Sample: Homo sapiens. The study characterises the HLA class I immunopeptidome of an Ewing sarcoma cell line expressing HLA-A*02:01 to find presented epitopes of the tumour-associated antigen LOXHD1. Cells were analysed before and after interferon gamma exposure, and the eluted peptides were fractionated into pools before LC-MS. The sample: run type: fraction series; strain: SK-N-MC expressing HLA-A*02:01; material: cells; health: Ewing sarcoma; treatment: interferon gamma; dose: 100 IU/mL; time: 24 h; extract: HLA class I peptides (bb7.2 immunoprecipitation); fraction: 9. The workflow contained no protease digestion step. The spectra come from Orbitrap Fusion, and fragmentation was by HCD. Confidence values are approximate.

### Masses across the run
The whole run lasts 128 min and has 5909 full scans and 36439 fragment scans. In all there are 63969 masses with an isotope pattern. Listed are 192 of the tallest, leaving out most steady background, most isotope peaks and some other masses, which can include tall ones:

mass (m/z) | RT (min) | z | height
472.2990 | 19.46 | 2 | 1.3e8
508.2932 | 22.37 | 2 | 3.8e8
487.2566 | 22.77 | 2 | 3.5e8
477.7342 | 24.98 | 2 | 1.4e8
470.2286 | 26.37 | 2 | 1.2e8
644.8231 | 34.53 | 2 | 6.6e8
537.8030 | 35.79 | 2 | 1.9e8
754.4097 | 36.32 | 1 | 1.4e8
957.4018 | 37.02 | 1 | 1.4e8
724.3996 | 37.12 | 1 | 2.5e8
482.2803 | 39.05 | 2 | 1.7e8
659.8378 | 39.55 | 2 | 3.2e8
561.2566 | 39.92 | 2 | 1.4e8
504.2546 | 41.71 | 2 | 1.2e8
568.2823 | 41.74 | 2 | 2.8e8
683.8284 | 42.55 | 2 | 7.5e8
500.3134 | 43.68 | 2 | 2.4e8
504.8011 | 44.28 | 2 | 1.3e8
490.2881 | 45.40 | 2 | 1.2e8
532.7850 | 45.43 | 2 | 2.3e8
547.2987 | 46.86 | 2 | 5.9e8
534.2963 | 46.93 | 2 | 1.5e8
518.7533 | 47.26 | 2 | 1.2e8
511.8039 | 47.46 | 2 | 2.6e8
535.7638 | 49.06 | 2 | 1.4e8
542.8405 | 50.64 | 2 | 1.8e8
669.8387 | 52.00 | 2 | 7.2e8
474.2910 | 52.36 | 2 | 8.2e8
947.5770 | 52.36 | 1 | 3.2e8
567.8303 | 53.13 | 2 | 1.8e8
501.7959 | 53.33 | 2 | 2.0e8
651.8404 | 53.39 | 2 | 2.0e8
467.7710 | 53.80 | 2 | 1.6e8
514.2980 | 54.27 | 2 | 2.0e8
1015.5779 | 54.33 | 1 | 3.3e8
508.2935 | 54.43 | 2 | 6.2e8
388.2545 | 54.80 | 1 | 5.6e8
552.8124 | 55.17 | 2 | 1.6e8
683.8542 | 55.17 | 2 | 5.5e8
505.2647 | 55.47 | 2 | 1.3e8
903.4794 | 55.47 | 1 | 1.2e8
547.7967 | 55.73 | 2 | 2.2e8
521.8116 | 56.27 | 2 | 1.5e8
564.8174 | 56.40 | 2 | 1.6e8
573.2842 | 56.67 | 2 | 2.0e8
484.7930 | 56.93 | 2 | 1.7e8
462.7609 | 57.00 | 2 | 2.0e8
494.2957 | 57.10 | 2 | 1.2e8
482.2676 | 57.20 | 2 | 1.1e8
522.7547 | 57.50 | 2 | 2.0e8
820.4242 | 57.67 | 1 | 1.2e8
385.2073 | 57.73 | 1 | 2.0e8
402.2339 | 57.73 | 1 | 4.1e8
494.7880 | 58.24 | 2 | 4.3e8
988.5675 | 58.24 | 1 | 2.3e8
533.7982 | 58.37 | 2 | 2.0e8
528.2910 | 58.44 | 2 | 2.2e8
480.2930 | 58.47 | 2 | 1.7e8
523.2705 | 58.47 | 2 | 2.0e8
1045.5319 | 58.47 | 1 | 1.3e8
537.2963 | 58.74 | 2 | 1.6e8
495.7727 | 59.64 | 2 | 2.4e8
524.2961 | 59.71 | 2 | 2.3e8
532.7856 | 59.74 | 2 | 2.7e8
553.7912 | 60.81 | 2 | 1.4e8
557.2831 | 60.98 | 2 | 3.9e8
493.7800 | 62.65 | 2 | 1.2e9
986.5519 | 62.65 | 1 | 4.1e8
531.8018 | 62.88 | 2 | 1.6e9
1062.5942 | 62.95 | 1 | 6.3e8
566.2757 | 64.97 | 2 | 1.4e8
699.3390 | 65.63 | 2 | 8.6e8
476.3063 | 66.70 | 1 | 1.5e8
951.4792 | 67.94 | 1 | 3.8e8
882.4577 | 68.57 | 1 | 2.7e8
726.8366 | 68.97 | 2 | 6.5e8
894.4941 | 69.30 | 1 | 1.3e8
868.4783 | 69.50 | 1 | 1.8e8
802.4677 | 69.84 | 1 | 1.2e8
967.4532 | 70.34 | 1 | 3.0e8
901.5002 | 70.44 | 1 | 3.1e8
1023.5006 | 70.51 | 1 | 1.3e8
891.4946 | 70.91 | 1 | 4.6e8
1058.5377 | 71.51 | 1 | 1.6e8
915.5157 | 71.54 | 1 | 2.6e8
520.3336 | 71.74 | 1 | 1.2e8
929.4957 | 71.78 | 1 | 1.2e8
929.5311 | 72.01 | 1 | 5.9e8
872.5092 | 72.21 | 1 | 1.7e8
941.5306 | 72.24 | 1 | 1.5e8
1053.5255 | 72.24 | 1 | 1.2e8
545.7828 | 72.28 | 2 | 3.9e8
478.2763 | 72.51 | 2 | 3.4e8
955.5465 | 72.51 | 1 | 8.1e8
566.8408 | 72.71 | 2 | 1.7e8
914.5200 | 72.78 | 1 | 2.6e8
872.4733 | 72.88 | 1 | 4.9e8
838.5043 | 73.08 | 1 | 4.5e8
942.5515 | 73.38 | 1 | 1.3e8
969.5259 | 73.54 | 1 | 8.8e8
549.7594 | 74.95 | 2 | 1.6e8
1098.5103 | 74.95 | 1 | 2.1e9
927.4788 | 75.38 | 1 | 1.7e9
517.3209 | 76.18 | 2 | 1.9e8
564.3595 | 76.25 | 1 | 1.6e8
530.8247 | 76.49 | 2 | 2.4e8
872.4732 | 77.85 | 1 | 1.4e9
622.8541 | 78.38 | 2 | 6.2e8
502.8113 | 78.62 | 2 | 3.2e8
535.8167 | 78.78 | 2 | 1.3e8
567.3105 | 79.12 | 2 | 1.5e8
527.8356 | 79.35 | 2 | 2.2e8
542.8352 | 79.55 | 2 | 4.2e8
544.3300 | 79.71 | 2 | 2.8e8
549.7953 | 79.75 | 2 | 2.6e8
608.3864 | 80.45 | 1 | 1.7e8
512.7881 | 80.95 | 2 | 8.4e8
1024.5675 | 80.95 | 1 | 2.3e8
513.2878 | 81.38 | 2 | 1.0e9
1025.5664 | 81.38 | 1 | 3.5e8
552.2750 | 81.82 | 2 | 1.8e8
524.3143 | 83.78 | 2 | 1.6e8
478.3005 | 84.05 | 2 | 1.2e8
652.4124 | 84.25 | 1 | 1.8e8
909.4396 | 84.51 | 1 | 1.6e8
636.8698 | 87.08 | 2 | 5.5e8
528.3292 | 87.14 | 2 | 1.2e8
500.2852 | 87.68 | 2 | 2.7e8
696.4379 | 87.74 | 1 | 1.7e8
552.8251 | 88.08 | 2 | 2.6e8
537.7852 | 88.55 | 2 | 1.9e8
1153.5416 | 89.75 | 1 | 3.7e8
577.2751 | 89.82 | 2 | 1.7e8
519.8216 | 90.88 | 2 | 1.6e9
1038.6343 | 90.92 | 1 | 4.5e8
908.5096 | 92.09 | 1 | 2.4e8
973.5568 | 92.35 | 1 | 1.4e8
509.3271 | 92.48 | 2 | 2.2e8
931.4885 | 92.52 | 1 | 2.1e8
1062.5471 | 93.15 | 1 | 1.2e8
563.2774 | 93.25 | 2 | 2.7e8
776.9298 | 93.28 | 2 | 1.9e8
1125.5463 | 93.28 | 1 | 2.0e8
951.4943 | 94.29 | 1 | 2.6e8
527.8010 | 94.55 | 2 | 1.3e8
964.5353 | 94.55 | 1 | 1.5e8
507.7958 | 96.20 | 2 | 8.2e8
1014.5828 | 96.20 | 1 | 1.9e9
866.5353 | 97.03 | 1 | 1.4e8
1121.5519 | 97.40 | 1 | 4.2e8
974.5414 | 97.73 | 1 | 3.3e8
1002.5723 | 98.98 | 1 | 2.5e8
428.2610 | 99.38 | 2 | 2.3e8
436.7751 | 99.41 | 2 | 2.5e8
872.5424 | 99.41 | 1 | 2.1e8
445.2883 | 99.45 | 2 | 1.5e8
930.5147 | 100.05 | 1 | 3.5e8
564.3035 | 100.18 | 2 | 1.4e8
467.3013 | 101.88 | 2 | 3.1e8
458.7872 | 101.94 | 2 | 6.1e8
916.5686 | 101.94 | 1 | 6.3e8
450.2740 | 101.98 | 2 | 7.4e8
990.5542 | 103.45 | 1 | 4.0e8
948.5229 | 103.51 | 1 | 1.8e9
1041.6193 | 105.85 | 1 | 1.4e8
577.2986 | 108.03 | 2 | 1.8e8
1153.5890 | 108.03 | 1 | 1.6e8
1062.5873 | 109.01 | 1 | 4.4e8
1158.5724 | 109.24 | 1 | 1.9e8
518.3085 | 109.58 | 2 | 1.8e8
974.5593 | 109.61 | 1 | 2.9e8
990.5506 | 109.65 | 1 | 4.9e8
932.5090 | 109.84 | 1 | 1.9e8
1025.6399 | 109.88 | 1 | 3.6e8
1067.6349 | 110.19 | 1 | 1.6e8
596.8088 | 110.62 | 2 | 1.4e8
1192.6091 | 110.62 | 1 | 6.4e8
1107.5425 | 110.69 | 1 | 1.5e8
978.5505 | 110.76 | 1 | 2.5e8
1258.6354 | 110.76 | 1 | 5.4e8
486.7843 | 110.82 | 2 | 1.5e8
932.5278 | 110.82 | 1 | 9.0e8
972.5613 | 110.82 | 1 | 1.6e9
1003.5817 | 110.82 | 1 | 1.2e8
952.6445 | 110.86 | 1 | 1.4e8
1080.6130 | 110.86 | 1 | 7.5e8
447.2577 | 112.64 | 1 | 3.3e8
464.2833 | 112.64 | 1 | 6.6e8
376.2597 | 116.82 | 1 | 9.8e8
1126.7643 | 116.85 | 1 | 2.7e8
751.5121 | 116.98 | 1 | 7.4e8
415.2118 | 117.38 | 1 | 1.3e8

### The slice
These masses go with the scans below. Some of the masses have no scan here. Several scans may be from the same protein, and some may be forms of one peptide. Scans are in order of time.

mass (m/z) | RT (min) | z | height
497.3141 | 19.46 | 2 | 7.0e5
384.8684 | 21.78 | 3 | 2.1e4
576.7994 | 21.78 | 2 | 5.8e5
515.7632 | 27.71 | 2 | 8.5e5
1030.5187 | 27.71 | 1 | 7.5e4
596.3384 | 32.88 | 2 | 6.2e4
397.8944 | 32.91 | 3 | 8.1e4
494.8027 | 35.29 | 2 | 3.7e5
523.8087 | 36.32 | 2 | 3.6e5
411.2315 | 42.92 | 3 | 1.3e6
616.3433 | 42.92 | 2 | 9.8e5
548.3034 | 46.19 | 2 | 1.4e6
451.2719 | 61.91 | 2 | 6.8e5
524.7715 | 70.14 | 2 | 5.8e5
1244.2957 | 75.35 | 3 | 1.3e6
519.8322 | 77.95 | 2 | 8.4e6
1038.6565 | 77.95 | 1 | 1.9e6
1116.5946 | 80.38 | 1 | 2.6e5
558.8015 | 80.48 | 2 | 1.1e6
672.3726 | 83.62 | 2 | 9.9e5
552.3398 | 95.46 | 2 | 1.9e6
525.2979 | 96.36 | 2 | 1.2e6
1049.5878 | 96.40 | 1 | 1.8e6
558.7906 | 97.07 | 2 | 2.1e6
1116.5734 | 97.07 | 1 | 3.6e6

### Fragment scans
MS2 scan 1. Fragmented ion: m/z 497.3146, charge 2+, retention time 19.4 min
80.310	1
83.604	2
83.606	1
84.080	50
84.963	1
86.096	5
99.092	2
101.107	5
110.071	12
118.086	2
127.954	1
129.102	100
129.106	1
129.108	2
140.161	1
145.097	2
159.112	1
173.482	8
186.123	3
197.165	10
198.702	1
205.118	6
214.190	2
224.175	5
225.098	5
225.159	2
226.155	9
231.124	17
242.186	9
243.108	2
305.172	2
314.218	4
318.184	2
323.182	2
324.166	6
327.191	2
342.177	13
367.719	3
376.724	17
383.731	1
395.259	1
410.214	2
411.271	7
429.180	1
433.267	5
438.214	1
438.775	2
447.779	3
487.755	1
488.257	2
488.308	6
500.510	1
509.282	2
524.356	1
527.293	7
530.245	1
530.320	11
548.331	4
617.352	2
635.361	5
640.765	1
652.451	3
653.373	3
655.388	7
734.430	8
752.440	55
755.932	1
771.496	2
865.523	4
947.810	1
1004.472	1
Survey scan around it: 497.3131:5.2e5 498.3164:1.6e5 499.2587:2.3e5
Putative peptide: KLPKGKHSV
P(correct): 99%
Protein: Poly [ADP-ribose] polymerase 1 (PARP1, P09874)
Peaks accounted for: 118.09 (y1); 205.12 (y2); 342.18 (y3); 527.29 (y5); 655.39 (y6); 752.44 (y7); 376.72 (y7^2+); 865.52 (y8); 433.27 (y8^2+); 242.19 (b2); 524.36 (b5); 652.45 (b6); 395.26 (b7^2+); 438.78 (b8^2+); 324.17 (y3-H2O); 509.28 (y5-H2O); 734.43 (y7-H2O); 367.72 (y7-H2O^2+); 224.18 (b2-H2O); 225.16 (b2-NH3); 771.50 (b7-H2O); 101.11 (a1); 214.19 (a2); 488.31 (parent-H2O^2+); 186.12 (int KG); 225.10 (int HS); 226.16 (int PK); 314.22 (int KGK); 323.18 (int GKH); 410.21 (int GKHS); 411.27 (int PKGK); 548.33 (int PKGKH); 635.36 (int PKGKHS); 84.08 (Imm-K-NH3); 86.10 (Imm-L/I); 110.07 (Imm-H)

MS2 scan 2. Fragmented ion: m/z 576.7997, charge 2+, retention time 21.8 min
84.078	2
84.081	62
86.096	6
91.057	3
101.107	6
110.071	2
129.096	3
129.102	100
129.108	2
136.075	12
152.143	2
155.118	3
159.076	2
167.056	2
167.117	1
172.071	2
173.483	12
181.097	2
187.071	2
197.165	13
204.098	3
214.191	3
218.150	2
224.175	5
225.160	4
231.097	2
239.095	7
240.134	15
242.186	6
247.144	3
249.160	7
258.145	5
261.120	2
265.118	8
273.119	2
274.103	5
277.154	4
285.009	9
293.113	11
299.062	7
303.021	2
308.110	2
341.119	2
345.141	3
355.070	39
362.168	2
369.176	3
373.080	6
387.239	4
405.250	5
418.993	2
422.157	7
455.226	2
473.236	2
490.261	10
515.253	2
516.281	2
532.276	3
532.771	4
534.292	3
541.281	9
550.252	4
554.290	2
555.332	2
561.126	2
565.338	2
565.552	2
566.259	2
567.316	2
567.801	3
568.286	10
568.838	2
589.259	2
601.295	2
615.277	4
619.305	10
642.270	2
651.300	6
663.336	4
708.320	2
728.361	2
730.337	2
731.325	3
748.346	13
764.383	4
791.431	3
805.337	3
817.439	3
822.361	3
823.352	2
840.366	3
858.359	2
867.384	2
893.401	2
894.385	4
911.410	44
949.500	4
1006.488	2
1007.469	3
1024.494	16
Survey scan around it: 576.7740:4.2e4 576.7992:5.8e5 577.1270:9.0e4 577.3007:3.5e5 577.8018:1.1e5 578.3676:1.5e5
Putative peptide: KLYEEKTGNA
P(correct): 99%
Protein: Poly [ADP-ribose] polymerase 1 (PARP1, P09874)
Peaks accounted for: 204.10 (y2); 261.12 (y3); 362.17 (y4); 490.26 (y5); 619.31 (y6); 748.35 (y7); 911.41 (y8); 1024.49 (y9); 242.19 (b2); 405.25 (b3); 534.29 (b4); 663.34 (b5); 791.43 (b6); 949.50 (b8); 532.28 (b9^2+); 187.07 (y2-NH3); 345.14 (y4-NH3); 473.24 (y5-NH3); 601.30 (y6-H2O); 730.34 (y7-H2O); 731.33 (y7-NH3); 893.40 (y8-H2O); 894.39 (y8-NH3); 1006.49 (y9-H2O); 1007.47 (y9-NH3); 224.18 (b2-H2O); 225.16 (b2-NH3); 387.24 (b3-H2O); 516.28 (b4-H2O); 101.11 (a1); 214.19 (a2); 568.29 (parent-NH3^2+); 273.12 (int TGN); 422.16 (int YEE); 550.25 (int YEEK); 84.08 (Imm-K-NH3); 86.10 (Imm-L/I); 136.08 (Imm-Y)

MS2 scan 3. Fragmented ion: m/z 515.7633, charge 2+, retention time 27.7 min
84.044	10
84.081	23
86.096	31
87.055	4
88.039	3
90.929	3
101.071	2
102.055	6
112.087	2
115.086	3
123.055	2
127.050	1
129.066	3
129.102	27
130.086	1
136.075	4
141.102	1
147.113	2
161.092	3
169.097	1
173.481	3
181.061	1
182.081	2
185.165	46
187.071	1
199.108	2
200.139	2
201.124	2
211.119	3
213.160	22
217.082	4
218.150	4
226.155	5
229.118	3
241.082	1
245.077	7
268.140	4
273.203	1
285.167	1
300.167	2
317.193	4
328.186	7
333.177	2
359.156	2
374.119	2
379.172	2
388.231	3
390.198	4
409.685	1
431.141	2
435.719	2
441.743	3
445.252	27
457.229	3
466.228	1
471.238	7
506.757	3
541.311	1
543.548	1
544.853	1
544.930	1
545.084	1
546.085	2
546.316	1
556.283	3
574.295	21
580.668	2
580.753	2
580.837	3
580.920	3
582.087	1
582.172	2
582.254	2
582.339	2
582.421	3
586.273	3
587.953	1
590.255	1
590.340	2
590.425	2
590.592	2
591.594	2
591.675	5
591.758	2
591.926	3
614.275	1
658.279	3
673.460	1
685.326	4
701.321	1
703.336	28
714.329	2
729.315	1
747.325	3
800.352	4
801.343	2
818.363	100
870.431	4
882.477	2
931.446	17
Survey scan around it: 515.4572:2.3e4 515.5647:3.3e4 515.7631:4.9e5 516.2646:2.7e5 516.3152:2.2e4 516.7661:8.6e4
Putative peptide: VLDEEGARAA
P(correct): 99%
Protein: Steroid hormone receptor ERR1 (ESRRA, P11474)
Peaks accounted for: 161.09 (y2); 317.19 (y3); 388.23 (y4); 445.25 (y5); 574.30 (y6); 703.34 (y7); 818.36 (y8); 409.69 (y8^2+); 931.45 (y9); 466.23 (y9^2+); 213.16 (b2); 328.19 (b3); 457.23 (b4); 586.27 (b5); 714.33 (b7); 870.43 (b8); 435.72 (b8^2+); 471.24 (b9^2+); 300.17 (y3-NH3); 556.28 (y6-H2O); 685.33 (y7-H2O); 800.35 (y8-H2O); 801.34 (y8-NH3); 185.17 (a2); 506.76 (parent-H2O^2+); 101.07 (int GA-CO); 129.07 (int GA); 187.07 (int EG); 201.12 (int LD-CO); 217.08 (int DE-CO); 229.12 (int LD); 245.08 (int DE); 285.17 (int GAR); 374.12 (int DEE); 431.14 (int DEEG); 84.04 (Imm-E-H2O); 86.10 (Imm-L/I); 88.04 (Imm-D); 102.06 (Imm-E); 112.09 (Imm-R-NH3)

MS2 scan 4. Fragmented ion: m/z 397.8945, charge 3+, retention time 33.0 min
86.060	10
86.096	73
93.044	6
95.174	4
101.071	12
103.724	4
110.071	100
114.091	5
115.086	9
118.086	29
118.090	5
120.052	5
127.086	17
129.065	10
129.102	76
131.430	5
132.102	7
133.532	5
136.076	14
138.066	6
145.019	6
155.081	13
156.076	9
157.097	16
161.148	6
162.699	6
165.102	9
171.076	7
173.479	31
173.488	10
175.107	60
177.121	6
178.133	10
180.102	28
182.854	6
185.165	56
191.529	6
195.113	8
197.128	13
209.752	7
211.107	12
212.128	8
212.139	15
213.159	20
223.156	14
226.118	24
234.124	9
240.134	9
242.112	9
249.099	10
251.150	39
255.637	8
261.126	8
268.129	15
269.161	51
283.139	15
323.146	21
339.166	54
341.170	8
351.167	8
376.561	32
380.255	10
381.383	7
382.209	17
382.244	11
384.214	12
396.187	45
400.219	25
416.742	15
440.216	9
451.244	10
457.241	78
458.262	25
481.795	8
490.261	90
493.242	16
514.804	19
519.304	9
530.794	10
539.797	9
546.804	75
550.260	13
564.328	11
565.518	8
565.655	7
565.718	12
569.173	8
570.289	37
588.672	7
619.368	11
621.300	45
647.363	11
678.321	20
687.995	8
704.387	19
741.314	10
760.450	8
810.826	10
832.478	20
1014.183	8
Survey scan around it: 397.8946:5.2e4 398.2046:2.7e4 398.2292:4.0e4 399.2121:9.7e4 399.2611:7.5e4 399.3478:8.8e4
Putative peptide: VLM(+15.99)KGQHLHL
P(correct): 99%
Protein: Melanoma antigen preferentially expressed in tumors (PRAME, P78395)
Peaks accounted for: 132.10 (y1); 269.16 (y2); 382.24 (y3); 519.30 (y4); 647.36 (y5); 704.39 (y6); 832.48 (y7); 416.74 (y7^2+); 490.26 (y8^2+); 546.80 (y9^2+); 213.16 (b2); 530.79 (b9^2+); 114.09 (y1-H2O); 251.15 (y2-H2O); 458.26 (y8-CH4SO^2+); 514.80 (y9-CH4SO^2+); 185.17 (a2); 376.56 (parent-CH4SO^3+); 323.15 (int GQH); 451.24 (int KGQH); 86.10 (Imm-L/I); 101.07 (Imm-Q); 110.07 (Imm-H)

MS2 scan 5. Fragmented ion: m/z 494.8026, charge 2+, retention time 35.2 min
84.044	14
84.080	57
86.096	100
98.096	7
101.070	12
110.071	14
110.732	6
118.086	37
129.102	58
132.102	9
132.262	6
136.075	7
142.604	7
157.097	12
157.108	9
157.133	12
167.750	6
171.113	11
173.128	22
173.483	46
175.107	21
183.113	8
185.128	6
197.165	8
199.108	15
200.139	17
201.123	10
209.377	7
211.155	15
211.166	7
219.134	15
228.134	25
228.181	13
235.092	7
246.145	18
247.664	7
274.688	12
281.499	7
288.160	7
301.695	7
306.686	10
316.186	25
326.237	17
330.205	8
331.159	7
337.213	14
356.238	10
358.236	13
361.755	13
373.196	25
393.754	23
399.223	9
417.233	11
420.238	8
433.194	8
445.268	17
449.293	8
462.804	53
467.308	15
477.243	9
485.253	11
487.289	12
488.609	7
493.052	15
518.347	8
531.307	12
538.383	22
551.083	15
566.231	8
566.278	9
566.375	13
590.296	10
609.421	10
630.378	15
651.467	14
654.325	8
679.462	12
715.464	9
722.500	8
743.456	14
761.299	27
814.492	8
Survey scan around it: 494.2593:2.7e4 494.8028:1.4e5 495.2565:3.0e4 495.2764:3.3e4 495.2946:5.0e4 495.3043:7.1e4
Putative peptide: RVM(+15.99)KVLAGV
P(correct): 99%
Protein: Carbohydrate sulfotransferase 14 (CHST14, Q8NCH0)
Peaks accounted for: 118.09 (y1); 175.11 (y2); 246.15 (y3); 531.31 (b4); 630.38 (b5); 743.46 (b6); 814.49 (b7); 157.10 (y2-H2O); 228.13 (y3-H2O); 467.31 (b4-CH4SO); 566.38 (b5-CH4SO); 306.69 (b5-H2O^2+); 679.46 (b6-CH4SO); 228.18 (a2); 715.46 (a6); 462.80 (parent-CH4SO^2+); 84.08 (Imm-K-NH3); 86.10 (Imm-L/I)

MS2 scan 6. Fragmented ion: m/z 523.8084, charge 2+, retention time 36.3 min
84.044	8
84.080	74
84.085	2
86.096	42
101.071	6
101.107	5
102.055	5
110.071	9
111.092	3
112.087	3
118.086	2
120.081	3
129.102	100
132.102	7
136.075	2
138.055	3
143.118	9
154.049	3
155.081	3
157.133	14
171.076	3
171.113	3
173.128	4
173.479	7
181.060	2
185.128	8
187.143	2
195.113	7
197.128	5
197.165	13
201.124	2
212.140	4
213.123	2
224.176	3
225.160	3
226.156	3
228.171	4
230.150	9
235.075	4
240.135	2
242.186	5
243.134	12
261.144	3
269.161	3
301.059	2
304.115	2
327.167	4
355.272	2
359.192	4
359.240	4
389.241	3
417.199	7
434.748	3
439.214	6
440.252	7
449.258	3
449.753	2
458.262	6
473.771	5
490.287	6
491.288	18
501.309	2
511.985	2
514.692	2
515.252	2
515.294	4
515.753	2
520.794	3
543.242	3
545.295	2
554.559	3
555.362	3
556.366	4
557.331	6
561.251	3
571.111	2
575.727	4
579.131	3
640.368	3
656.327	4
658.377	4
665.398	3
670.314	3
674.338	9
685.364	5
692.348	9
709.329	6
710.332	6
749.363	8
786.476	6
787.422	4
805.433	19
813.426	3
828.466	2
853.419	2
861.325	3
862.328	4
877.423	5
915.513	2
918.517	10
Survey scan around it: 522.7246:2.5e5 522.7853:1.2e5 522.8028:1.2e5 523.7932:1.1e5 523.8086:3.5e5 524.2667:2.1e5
Putative peptide: KILSDTKEL
P(correct): 99%
Protein: Coiled-coil domain-containing protein 22 (CCDC22, O60826)
Peaks accounted for: 132.10 (y1); 261.14 (y2); 389.24 (y3); 490.29 (y4); 692.35 (y6); 805.43 (y7); 918.52 (y8); 242.19 (b2); 355.27 (b3); 557.33 (b5); 658.38 (b6); 786.48 (b7); 915.51 (b8); 458.26 (b8^2+); 243.13 (y2-H2O); 674.34 (y6-H2O); 787.42 (y7-H2O); 224.18 (b2-H2O); 225.16 (b2-NH3); 640.37 (b6-H2O); 449.26 (b8-H2O^2+); 449.75 (b8-NH3^2+); 101.11 (a1); 515.29 (parent-NH3^2+); 304.12 (int SDT); 359.19 (int TKE); 417.20 (int LSDT); 84.04 (Imm-E-H2O); 84.08 (Imm-K-NH3); 86.10 (Imm-L/I); 102.06 (Imm-E)

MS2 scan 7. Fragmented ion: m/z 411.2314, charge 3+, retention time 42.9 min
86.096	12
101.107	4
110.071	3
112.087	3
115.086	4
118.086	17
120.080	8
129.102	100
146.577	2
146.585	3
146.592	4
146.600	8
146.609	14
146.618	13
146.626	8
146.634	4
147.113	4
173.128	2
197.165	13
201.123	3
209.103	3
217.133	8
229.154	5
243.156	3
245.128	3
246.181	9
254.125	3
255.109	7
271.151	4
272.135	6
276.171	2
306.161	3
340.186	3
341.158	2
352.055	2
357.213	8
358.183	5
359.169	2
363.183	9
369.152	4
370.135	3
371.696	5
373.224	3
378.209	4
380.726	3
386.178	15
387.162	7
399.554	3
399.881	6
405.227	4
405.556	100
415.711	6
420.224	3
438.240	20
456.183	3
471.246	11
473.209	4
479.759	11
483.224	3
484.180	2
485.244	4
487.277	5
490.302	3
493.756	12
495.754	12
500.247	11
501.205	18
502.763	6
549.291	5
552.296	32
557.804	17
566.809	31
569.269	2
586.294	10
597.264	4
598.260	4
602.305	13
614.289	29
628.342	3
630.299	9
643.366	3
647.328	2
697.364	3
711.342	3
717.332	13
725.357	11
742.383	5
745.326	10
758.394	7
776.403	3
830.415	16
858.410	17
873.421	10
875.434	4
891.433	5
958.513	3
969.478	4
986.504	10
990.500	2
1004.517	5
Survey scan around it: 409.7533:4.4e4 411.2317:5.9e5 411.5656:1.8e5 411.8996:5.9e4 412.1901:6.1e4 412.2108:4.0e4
Putative peptide: KLDDRNPFKV
P(correct): 99%
Protein: WASH complex subunit 4 (WASHC4, Q2M389)
Peaks accounted for: 118.09 (y1); 246.18 (y2); 490.30 (y4); 380.73 (y6^2+); 438.24 (y7^2+); 990.50 (y8); 495.75 (y8^2+); 552.30 (y9^2+); 357.21 (b3); 628.34 (b5); 742.38 (b6); 371.70 (b6^2+); 420.22 (b7^2+); 986.50 (b8); 493.76 (b8^2+); 557.80 (b9^2+); 229.15 (y2-NH3); 340.19 (b3-NH3); 306.16 (b5-NH3^2+); 725.36 (b6-NH3); 363.18 (b6-NH3^2+); 969.48 (b8-NH3); 485.24 (b8-NH3^2+); 549.29 (b9-NH3^2+); 101.11 (a1); 958.51 (a8); 405.23 (parent-H2O^3+); 405.56 (parent-NH3^3+); 359.17 (int NPF); 373.22 (int PFK); 386.18 (int DRN); 387.16 (int DDR); 500.25 (int LDDR); 501.21 (int DDRN); 86.10 (Imm-L/I); 112.09 (Imm-R-NH3); 120.08 (Imm-F)

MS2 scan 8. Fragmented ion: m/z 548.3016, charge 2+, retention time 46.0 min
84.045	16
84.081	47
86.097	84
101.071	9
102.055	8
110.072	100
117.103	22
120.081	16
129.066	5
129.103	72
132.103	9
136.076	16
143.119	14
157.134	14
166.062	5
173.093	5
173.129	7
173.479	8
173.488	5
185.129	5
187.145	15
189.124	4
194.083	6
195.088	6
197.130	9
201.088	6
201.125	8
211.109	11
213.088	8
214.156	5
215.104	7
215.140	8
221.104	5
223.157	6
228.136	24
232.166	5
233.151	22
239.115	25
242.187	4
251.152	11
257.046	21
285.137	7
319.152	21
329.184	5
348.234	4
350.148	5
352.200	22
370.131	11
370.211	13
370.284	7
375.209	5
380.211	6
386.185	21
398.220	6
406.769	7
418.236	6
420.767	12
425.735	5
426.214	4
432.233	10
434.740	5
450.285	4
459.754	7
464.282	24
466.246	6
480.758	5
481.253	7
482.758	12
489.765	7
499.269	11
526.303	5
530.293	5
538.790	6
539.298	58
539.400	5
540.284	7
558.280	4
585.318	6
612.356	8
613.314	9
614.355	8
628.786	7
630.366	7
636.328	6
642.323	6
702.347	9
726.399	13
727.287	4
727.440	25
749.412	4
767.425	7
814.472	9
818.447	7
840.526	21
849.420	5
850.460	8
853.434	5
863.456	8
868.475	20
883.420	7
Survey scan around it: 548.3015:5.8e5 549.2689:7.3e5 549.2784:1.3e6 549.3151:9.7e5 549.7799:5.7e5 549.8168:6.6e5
Putative peptide: VQTHFIHTL
P(correct): 99%
Protein: Cysteine/serine-rich nuclear protein 1 (CSRNP1, Q96S65)
Peaks accounted for: 132.10 (y1); 233.15 (y2); 370.21 (y3); 630.37 (y5); 767.43 (y6); 868.48 (y7); 434.74 (y7^2+); 228.14 (b2); 329.18 (b3); 466.25 (b4); 613.31 (b5); 726.40 (b6); 863.46 (b7); 432.23 (b7^2+); 482.76 (b8^2+); 215.14 (y2-H2O); 352.20 (y3-H2O); 612.36 (y5-H2O); 749.41 (y6-H2O); 375.21 (y6-H2O^2+); 850.46 (y7-H2O); 425.74 (y7-H2O^2+); 489.77 (y8-H2O^2+); 211.11 (b2-NH3); 585.32 (a5); 539.30 (parent-H2O^2+); 221.10 (int TH-H2O); 223.16 (int IH-CO); 239.12 (int TH); 251.15 (int IH); 285.14 (int HF); 386.19 (int THF); 398.22 (int HFI); 499.27 (int THFI); 84.05 (Imm-Q-NH3); 86.10 (Imm-L/I); 101.07 (Imm-Q); 110.07 (Imm-H); 120.08 (Imm-F)

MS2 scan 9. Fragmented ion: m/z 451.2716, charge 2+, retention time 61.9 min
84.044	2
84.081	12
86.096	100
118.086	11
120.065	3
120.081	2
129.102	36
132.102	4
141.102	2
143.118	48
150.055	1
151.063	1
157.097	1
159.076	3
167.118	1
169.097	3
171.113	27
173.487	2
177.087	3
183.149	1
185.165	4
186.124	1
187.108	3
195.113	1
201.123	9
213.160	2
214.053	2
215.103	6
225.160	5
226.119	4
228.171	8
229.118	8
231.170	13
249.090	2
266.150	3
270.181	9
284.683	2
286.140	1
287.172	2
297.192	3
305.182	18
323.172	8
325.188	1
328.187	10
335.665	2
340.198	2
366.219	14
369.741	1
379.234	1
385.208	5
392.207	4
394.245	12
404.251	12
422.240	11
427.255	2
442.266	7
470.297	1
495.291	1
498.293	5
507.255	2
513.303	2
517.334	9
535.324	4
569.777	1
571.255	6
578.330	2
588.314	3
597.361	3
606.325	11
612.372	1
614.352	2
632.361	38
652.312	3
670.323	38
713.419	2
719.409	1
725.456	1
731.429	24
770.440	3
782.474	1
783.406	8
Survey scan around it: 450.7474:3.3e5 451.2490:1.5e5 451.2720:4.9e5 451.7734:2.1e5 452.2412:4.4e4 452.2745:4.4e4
Putative peptide: GLVDIVKGT
P(correct): 99%
Protein: Poly [ADP-ribose] polymerase 1 (PARP1, P09874)
Peaks accounted for: 120.07 (y1); 177.09 (y2); 305.18 (y3); 404.25 (y4); 517.33 (y5); 632.36 (y6); 731.43 (y7); 366.22 (y7^2+); 171.11 (b2); 270.18 (b3); 385.21 (b4); 498.29 (b5); 597.36 (b6); 725.46 (b7); 782.47 (b8); 159.08 (y2-H2O); 287.17 (y3-H2O); 614.35 (y6-H2O); 713.42 (y7-H2O); 143.12 (a2); 470.30 (a5); 442.27 (parent-H2O^2+); 185.17 (int LV-CO); 186.12 (int KG); 187.11 (int VD-CO); 201.12 (int DI-CO); 213.16 (int LV); 215.10 (int VD); 228.17 (int VK); 229.12 (int DI); 328.19 (int LVD); 427.26 (int VDIV); 84.08 (Imm-K-NH3); 86.10 (Imm-L/I)

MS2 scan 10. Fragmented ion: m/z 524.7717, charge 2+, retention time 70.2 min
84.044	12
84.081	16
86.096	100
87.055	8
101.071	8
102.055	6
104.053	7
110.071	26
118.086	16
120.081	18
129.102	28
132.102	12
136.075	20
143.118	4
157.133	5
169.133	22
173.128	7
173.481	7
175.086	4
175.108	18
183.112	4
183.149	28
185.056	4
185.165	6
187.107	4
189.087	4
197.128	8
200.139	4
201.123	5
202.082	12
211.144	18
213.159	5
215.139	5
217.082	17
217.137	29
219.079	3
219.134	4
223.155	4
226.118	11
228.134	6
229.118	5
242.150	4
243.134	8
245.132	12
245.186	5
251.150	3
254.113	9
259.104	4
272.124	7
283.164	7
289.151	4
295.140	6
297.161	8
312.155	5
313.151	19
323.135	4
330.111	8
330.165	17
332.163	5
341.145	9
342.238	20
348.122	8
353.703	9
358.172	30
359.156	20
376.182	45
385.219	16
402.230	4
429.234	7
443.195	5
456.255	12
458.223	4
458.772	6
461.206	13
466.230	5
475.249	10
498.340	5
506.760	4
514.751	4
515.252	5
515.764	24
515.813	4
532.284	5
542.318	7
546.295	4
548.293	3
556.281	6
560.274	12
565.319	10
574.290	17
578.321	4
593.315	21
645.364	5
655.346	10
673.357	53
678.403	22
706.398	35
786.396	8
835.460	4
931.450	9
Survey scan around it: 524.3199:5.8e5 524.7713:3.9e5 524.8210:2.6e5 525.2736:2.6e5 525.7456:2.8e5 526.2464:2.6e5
Putative peptide: LMSELVSNGV
P(correct): 50%
Competing matches: IMSELVSNGV, 50%
Protein: Septin-11 (SEPTIN11, Q9NVA2) (or a close relative)
Peaks accounted for, taking the likeliest candidate: 118.09 (y1); 175.11 (y2); 289.15 (y3); 376.18 (y4); 475.25 (y5); 245.13 (b2); 332.16 (b3); 461.21 (b4); 574.29 (b5); 673.36 (b6); 931.45 (b9); 272.12 (y3-NH3); 358.17 (y4-H2O); 359.16 (y4-NH3); 458.22 (y5-NH3); 786.40 (y8-H2O); 443.20 (b4-H2O); 556.28 (b5-H2O); 655.35 (b6-H2O); 217.14 (a2); 546.30 (a5); 645.36 (a6); 515.76 (parent-H2O^2+); 259.10 (int SNG); 312.16 (int SEL-H2O); 330.11 (int MSE-H2O); 330.17 (int SEL); 348.12 (int MSE); 429.23 (int SELV); 84.04 (Imm-E-H2O); 86.10 (Imm-L/I); 87.06 (Imm-N); 102.06 (Imm-E); 104.05 (Imm-M)

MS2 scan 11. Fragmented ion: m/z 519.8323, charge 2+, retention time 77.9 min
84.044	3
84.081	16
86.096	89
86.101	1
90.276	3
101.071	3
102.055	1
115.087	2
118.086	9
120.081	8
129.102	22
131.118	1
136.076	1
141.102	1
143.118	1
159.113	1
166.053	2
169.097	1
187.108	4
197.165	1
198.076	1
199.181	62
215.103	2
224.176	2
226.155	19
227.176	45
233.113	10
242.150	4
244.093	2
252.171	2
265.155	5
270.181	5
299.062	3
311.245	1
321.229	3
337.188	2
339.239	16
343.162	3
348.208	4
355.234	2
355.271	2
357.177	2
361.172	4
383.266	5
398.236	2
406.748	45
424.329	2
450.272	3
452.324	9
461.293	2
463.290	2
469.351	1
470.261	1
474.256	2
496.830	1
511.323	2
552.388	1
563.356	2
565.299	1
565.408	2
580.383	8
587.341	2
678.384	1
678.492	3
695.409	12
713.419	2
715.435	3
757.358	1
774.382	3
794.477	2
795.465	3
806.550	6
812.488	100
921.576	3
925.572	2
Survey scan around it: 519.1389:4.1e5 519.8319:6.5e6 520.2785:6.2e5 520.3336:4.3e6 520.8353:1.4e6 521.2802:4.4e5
Putative peptide: ILPKILQDV
P(correct): 99%
Protein: Small ribosomal subunit protein uS14m (MRPS14, O60783)
Peaks accounted for: 118.09 (y1); 233.11 (y2); 361.17 (y3); 474.26 (y4); 587.34 (y5); 715.44 (y6); 812.49 (y7); 406.75 (y7^2+); 925.57 (y8); 463.29 (y8^2+); 227.18 (b2); 452.32 (b4); 565.41 (b5); 678.49 (b6); 806.55 (b7); 921.58 (b8); 461.29 (b8^2+); 215.10 (y2-H2O); 343.16 (y3-H2O); 794.48 (y7-H2O); 795.47 (y7-NH3); 398.24 (y7-NH3^2+); 199.18 (a2); 424.33 (a4); 511.32 (parent-NH3^2+); 226.16 (int PK); 242.15 (int LQ); 244.09 (int QD); 339.24 (int LPK); 355.23 (int ILQ); 355.27 (int KIL); 357.18 (int LQD); 470.26 (int ILQD); 580.38 (int PKILQ); 695.41 (int PKILQD); 84.04 (Imm-Q-NH3); 84.08 (Imm-K-NH3); 86.10 (Imm-L/I); 101.07 (Imm-Q)

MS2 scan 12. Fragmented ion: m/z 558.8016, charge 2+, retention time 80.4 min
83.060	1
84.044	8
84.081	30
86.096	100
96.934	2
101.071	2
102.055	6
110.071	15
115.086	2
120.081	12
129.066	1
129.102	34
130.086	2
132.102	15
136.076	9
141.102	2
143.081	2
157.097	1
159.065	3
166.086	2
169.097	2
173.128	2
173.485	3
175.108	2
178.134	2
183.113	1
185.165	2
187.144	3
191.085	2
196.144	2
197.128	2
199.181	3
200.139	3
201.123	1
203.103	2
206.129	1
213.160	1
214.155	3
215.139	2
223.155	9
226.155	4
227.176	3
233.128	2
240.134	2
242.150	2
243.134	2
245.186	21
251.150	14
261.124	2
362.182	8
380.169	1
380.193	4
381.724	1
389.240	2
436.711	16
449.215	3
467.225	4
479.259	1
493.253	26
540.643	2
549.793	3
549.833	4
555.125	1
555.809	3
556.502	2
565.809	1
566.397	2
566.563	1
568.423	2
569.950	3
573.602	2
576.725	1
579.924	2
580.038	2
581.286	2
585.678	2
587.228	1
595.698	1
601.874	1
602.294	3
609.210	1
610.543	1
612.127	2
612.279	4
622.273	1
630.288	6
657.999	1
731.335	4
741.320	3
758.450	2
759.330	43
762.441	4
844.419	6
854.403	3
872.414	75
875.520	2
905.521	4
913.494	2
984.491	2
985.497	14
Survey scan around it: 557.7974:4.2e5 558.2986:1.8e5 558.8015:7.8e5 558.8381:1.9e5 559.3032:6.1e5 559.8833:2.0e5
Putative peptide: HLESYEILL
P(correct): 99%
Protein: WASH complex subunit 4 (WASHC4, Q2M389)
Peaks accounted for: 132.10 (y1); 245.19 (y2); 251.15 (b2); 380.19 (b3); 467.23 (b4); 630.29 (b5); 759.33 (b6); 380.17 (b6^2+); 872.41 (b7); 436.71 (b7^2+); 985.50 (b8); 493.25 (b8^2+); 227.18 (y2-H2O); 362.18 (b3-H2O); 449.22 (b4-H2O); 612.28 (b5-H2O); 741.32 (b6-H2O); 854.40 (b7-H2O); 223.16 (a2); 602.29 (a5); 731.34 (a6); 844.42 (a7); 549.79 (parent-H2O^2+); 215.14 (int LE-CO); 243.13 (int LE); 84.04 (Imm-E-H2O); 86.10 (Imm-L/I); 102.06 (Imm-E); 110.07 (Imm-H); 136.08 (Imm-Y)

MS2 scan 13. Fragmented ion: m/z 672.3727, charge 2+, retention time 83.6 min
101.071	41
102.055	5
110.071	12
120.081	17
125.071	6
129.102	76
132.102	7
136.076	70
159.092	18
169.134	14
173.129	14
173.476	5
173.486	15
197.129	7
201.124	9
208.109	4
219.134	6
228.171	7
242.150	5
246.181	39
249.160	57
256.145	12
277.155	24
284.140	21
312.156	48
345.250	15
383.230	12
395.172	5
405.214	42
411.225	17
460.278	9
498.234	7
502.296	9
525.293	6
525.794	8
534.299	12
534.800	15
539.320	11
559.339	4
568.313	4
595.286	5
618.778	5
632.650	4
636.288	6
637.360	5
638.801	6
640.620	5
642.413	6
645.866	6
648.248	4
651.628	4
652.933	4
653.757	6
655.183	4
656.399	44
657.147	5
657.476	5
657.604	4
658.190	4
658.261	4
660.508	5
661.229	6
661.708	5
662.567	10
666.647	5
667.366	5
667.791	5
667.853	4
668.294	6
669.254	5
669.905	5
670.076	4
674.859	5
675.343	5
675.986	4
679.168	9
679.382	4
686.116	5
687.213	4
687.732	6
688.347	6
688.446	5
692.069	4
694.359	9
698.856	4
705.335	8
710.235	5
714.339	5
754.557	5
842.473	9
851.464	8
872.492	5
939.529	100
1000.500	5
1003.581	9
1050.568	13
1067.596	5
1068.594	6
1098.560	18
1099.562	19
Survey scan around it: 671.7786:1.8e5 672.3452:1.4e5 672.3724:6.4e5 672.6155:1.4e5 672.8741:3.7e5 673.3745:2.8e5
Putative peptide: YLQPWPVDVKV
P(correct): 99%
Protein: Ankyrin repeat and SOCS box protein 6 (ASB6, Q9NWX5)
Peaks accounted for: 246.18 (y2); 345.25 (y3); 460.28 (y4); 559.34 (y5); 656.40 (y6); 842.47 (y7); 939.53 (y8); 1067.60 (y9); 534.30 (y9^2+); 277.16 (b2); 405.21 (b3); 688.35 (b5); 1098.56 (b9); 228.17 (y2-H2O); 1050.57 (y9-NH3); 525.29 (y9-H2O^2+); 249.16 (a2); 169.13 (int PV-CO); 197.13 (int PV); 242.15 (int LQ); 256.15 (int PW-CO); 284.14 (int PW); 312.16 (int PVD); 411.23 (int PVDV); 498.23 (int WPVD); 539.32 (int PVDVK); 595.29 (int PWPVD); 694.36 (int PWPVDV); 101.07 (Imm-Q); 136.08 (Imm-Y); 159.09 (Imm-W); 534.80 (y9^2+ isotope); 1068.59 (y9 isotope); 1099.56 (b9 isotope)

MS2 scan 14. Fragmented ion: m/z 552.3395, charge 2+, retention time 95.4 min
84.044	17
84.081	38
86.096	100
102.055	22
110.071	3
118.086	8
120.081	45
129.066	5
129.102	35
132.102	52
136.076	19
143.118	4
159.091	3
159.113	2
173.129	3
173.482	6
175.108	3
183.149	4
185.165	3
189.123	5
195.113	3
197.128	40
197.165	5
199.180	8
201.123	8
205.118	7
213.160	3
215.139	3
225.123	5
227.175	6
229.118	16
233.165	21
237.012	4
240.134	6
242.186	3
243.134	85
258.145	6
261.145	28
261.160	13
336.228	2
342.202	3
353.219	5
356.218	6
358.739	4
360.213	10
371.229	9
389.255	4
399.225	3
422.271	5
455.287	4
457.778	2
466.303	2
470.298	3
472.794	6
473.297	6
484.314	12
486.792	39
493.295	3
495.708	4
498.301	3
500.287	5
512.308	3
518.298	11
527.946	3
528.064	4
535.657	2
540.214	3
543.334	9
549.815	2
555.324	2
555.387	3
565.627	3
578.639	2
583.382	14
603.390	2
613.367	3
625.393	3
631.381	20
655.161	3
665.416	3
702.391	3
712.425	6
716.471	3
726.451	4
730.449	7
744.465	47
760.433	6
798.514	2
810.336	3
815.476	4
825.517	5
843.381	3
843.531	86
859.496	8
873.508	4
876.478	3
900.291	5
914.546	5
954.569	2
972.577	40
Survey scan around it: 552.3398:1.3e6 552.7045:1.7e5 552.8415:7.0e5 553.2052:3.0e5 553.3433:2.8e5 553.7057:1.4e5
Putative peptide: FLKELLVEI
P(correct): 99%
Protein: Phosphoacetylglucosamine mutase (PGM3, O95394)
Peaks accounted for: 132.10 (y1); 261.15 (y2); 360.21 (y3); 473.30 (y4); 261.16 (b2); 389.26 (b3); 518.30 (b4); 631.38 (b5); 744.47 (b6); 843.53 (b7); 422.27 (b7^2+); 972.58 (b8); 486.79 (b8^2+); 243.13 (y2-H2O); 342.20 (y3-H2O); 455.29 (y4-H2O); 500.29 (b4-H2O); 613.37 (b5-H2O); 726.45 (b6-H2O); 825.52 (b7-H2O); 954.57 (b8-H2O); 233.17 (a2); 603.39 (a5); 716.47 (a6); 543.33 (parent-H2O^2+); 185.17 (int LV-CO); 199.18 (int LL-CO); 201.12 (int VE-CO); 213.16 (int LV); 227.18 (int LL); 229.12 (int VE); 240.13 (int KE-H2O); 242.19 (int LK); 258.15 (int KE); 353.22 (int LKE-H2O); 356.22 (int ELL); 371.23 (int LKE); 484.31 (int LKEL); 84.04 (Imm-E-H2O); 84.08 (Imm-K-NH3); 86.10 (Imm-L/I); 102.06 (Imm-E); 120.08 (Imm-F)

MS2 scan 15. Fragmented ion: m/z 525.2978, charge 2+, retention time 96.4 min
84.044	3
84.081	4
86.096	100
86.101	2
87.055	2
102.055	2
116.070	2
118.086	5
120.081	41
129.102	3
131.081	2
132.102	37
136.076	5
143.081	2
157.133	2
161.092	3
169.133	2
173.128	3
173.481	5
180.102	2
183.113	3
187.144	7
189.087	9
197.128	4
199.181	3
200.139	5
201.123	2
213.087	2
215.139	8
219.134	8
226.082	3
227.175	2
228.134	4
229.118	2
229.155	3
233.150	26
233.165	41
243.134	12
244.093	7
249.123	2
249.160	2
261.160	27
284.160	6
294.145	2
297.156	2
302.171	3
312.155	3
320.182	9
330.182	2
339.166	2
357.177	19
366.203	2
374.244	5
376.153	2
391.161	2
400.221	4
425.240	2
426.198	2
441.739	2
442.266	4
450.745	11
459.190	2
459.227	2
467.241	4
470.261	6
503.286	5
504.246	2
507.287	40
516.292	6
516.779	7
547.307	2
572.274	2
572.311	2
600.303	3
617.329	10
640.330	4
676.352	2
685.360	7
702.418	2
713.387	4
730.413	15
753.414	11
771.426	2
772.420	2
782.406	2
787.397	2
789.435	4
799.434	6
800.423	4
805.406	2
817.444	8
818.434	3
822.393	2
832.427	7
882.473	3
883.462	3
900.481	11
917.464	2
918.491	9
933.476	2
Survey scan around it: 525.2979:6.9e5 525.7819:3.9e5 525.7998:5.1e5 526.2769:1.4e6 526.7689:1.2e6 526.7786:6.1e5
Putative peptide: FIIENISTI
P(correct): 99%
Protein: Interferon alpha/beta receptor 1 (IFNAR1, P17181)
Peaks accounted for: 132.10 (y1); 233.15 (y2); 320.18 (y3); 547.31 (y5); 676.35 (y6); 789.44 (y7); 261.16 (b2); 374.24 (b3); 503.29 (b4); 617.33 (b5); 730.41 (b6); 817.44 (b7); 918.49 (b8); 215.14 (y2-H2O); 302.17 (y3-H2O); 771.43 (y7-H2O); 600.30 (b5-NH3); 713.39 (b6-NH3); 799.43 (b7-H2O); 800.42 (b7-NH3); 900.48 (b8-H2O); 233.17 (a2); 702.42 (a6); 516.29 (parent-H2O^2+); 516.78 (parent-NH3^2+); 161.09 (int ST-CO); 173.13 (int IS-CO); 183.11 (int IS-H2O); 189.09 (int ST); 199.18 (int II-CO); 200.14 (int NI-CO); 201.12 (int IS); 226.08 (int EN-H2O); 227.18 (int II); 228.13 (int NI); 243.13 (int IE); 244.09 (int EN); 339.17 (int IEN-H2O); 357.18 (int IEN); 470.26 (int IIEN); 84.04 (Imm-E-H2O); 86.10 (Imm-L/I); 87.06 (Imm-N); 102.06 (Imm-E); 120.08 (Imm-F)

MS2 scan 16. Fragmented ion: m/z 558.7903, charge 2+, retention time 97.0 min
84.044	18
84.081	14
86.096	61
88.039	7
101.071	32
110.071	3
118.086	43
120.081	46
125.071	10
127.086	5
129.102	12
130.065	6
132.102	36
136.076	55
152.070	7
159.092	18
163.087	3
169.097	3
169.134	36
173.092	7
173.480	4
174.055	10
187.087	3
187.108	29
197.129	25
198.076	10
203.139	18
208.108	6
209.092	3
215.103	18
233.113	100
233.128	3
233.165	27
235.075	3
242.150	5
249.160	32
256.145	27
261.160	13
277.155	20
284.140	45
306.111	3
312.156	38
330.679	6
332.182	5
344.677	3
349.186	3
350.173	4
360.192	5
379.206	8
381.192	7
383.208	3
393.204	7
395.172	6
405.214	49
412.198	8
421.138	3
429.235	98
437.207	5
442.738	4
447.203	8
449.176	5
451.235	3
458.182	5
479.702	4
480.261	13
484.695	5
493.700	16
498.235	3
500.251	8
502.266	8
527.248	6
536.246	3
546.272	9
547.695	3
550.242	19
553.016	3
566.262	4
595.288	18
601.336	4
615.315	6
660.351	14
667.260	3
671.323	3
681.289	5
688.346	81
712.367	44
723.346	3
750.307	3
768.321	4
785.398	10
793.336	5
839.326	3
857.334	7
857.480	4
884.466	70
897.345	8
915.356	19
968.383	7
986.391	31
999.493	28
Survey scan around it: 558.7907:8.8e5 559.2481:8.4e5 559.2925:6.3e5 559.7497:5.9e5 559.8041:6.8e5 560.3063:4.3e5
Against scan 13, this peptide measures about 227.16 Da lighter. The peaks in common include that scan's b2, b3 and b5. Shifted by that mass: scan 13's y3 to 118.09 (y1 here), y4 to 233.11 (y2 here), y5 to 332.18 (y3 here), y6 to 429.24 (y4 here), y7 to 615.32 (y5 here).
Putative peptide: YLQPWPVDV
P(correct): 99%
Protein: Ankyrin repeat and SOCS box protein 6 (ASB6, Q9NWX5)
Peaks accounted for: 118.09 (y1); 233.11 (y2); 332.18 (y3); 429.24 (y4); 615.32 (y5); 712.37 (y6); 277.16 (b2); 405.21 (b3); 502.27 (b4); 688.35 (b5); 785.40 (b6); 884.47 (b7); 999.49 (b8); 215.10 (y2-H2O); 671.32 (b5-NH3); 249.16 (a2); 660.35 (a5); 169.13 (int PV-CO); 197.13 (int PV); 242.15 (int LQ); 256.15 (int PW-CO); 284.14 (int PW); 312.16 (int PVD); 381.19 (int PWP); 383.21 (int WPV); 412.20 (int QPW); 480.26 (int PWPV); 498.24 (int WPVD); 595.29 (int PWPVD); 84.04 (Imm-Q-NH3); 86.10 (Imm-L/I); 88.04 (Imm-D); 101.07 (Imm-Q); 136.08 (Imm-Y); 159.09 (Imm-W)

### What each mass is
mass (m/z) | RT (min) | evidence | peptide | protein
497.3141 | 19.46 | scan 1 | KLPKGKHSV | PARP1
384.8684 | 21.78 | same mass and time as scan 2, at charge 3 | KLYEEKTGNA | PARP1
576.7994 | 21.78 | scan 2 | KLYEEKTGNA | PARP1
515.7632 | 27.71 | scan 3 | VLDEEGARAA | ESRRA
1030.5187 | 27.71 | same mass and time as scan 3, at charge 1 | VLDEEGARAA | ESRRA
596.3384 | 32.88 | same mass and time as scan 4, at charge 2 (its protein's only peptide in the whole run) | VLM(+15.99)KGQHLHL | PRAME (rests on one peptide)
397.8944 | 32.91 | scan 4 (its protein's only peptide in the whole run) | VLM(+15.99)KGQHLHL | PRAME (rests on one peptide)
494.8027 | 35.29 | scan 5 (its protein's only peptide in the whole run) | RVM(+15.99)KVLAGV | CHST14 (rests on one peptide)
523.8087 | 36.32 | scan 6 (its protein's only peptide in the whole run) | KILSDTKEL | CCDC22 (rests on one peptide)
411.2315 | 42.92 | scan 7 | KLDDRNPFKV | WASHC4
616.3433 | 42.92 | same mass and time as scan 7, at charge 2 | KLDDRNPFKV | WASHC4
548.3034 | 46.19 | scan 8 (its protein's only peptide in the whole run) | VQTHFIHTL | CSRNP1 (rests on one peptide)
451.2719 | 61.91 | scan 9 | GLVDIVKGT | PARP1
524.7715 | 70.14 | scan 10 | LMSELVSNGV (I or L uncertain) | SEPTIN11 (or a close relative)
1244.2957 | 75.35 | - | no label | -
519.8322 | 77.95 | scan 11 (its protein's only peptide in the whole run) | ILPKILQDV | MRPS14 (rests on one peptide)
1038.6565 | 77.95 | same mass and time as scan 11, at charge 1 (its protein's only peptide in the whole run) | ILPKILQDV | MRPS14 (rests on one peptide)
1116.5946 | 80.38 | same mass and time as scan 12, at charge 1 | HLESYEILL | WASHC4
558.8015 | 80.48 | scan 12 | HLESYEILL | WASHC4
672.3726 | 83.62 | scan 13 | YLQPWPVDVKV | ASB6
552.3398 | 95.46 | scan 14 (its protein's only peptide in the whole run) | FLKELLVEI | PGM3 (rests on one peptide)
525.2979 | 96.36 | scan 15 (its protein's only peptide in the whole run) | FIIENISTI | IFNAR1 (rests on one peptide)
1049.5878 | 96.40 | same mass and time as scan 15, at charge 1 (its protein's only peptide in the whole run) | FIIENISTI | IFNAR1 (rests on one peptide)
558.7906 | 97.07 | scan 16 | YLQPWPVDV | ASB6
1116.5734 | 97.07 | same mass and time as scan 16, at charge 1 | YLQPWPVDV | ASB6

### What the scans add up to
- Scans 1, 2 and 9: 3 peptides of Poly [ADP-ribose] polymerase 1 (PARP1, P09874). These scans cover residues 558-566, 616-625 and 940-948 of its 1014 residues.
- Scans 7 and 12: 2 peptides of WASH complex subunit 4 (WASHC4, Q2M389). These scans cover residues 649-657 and 693-702 of its 1173 residues.
- Scans 13 and 16: 2 peptides of Ankyrin repeat and SOCS box protein 6 (ASB6, Q9NWX5). These scans cover residues 386-396 of its 421 residues.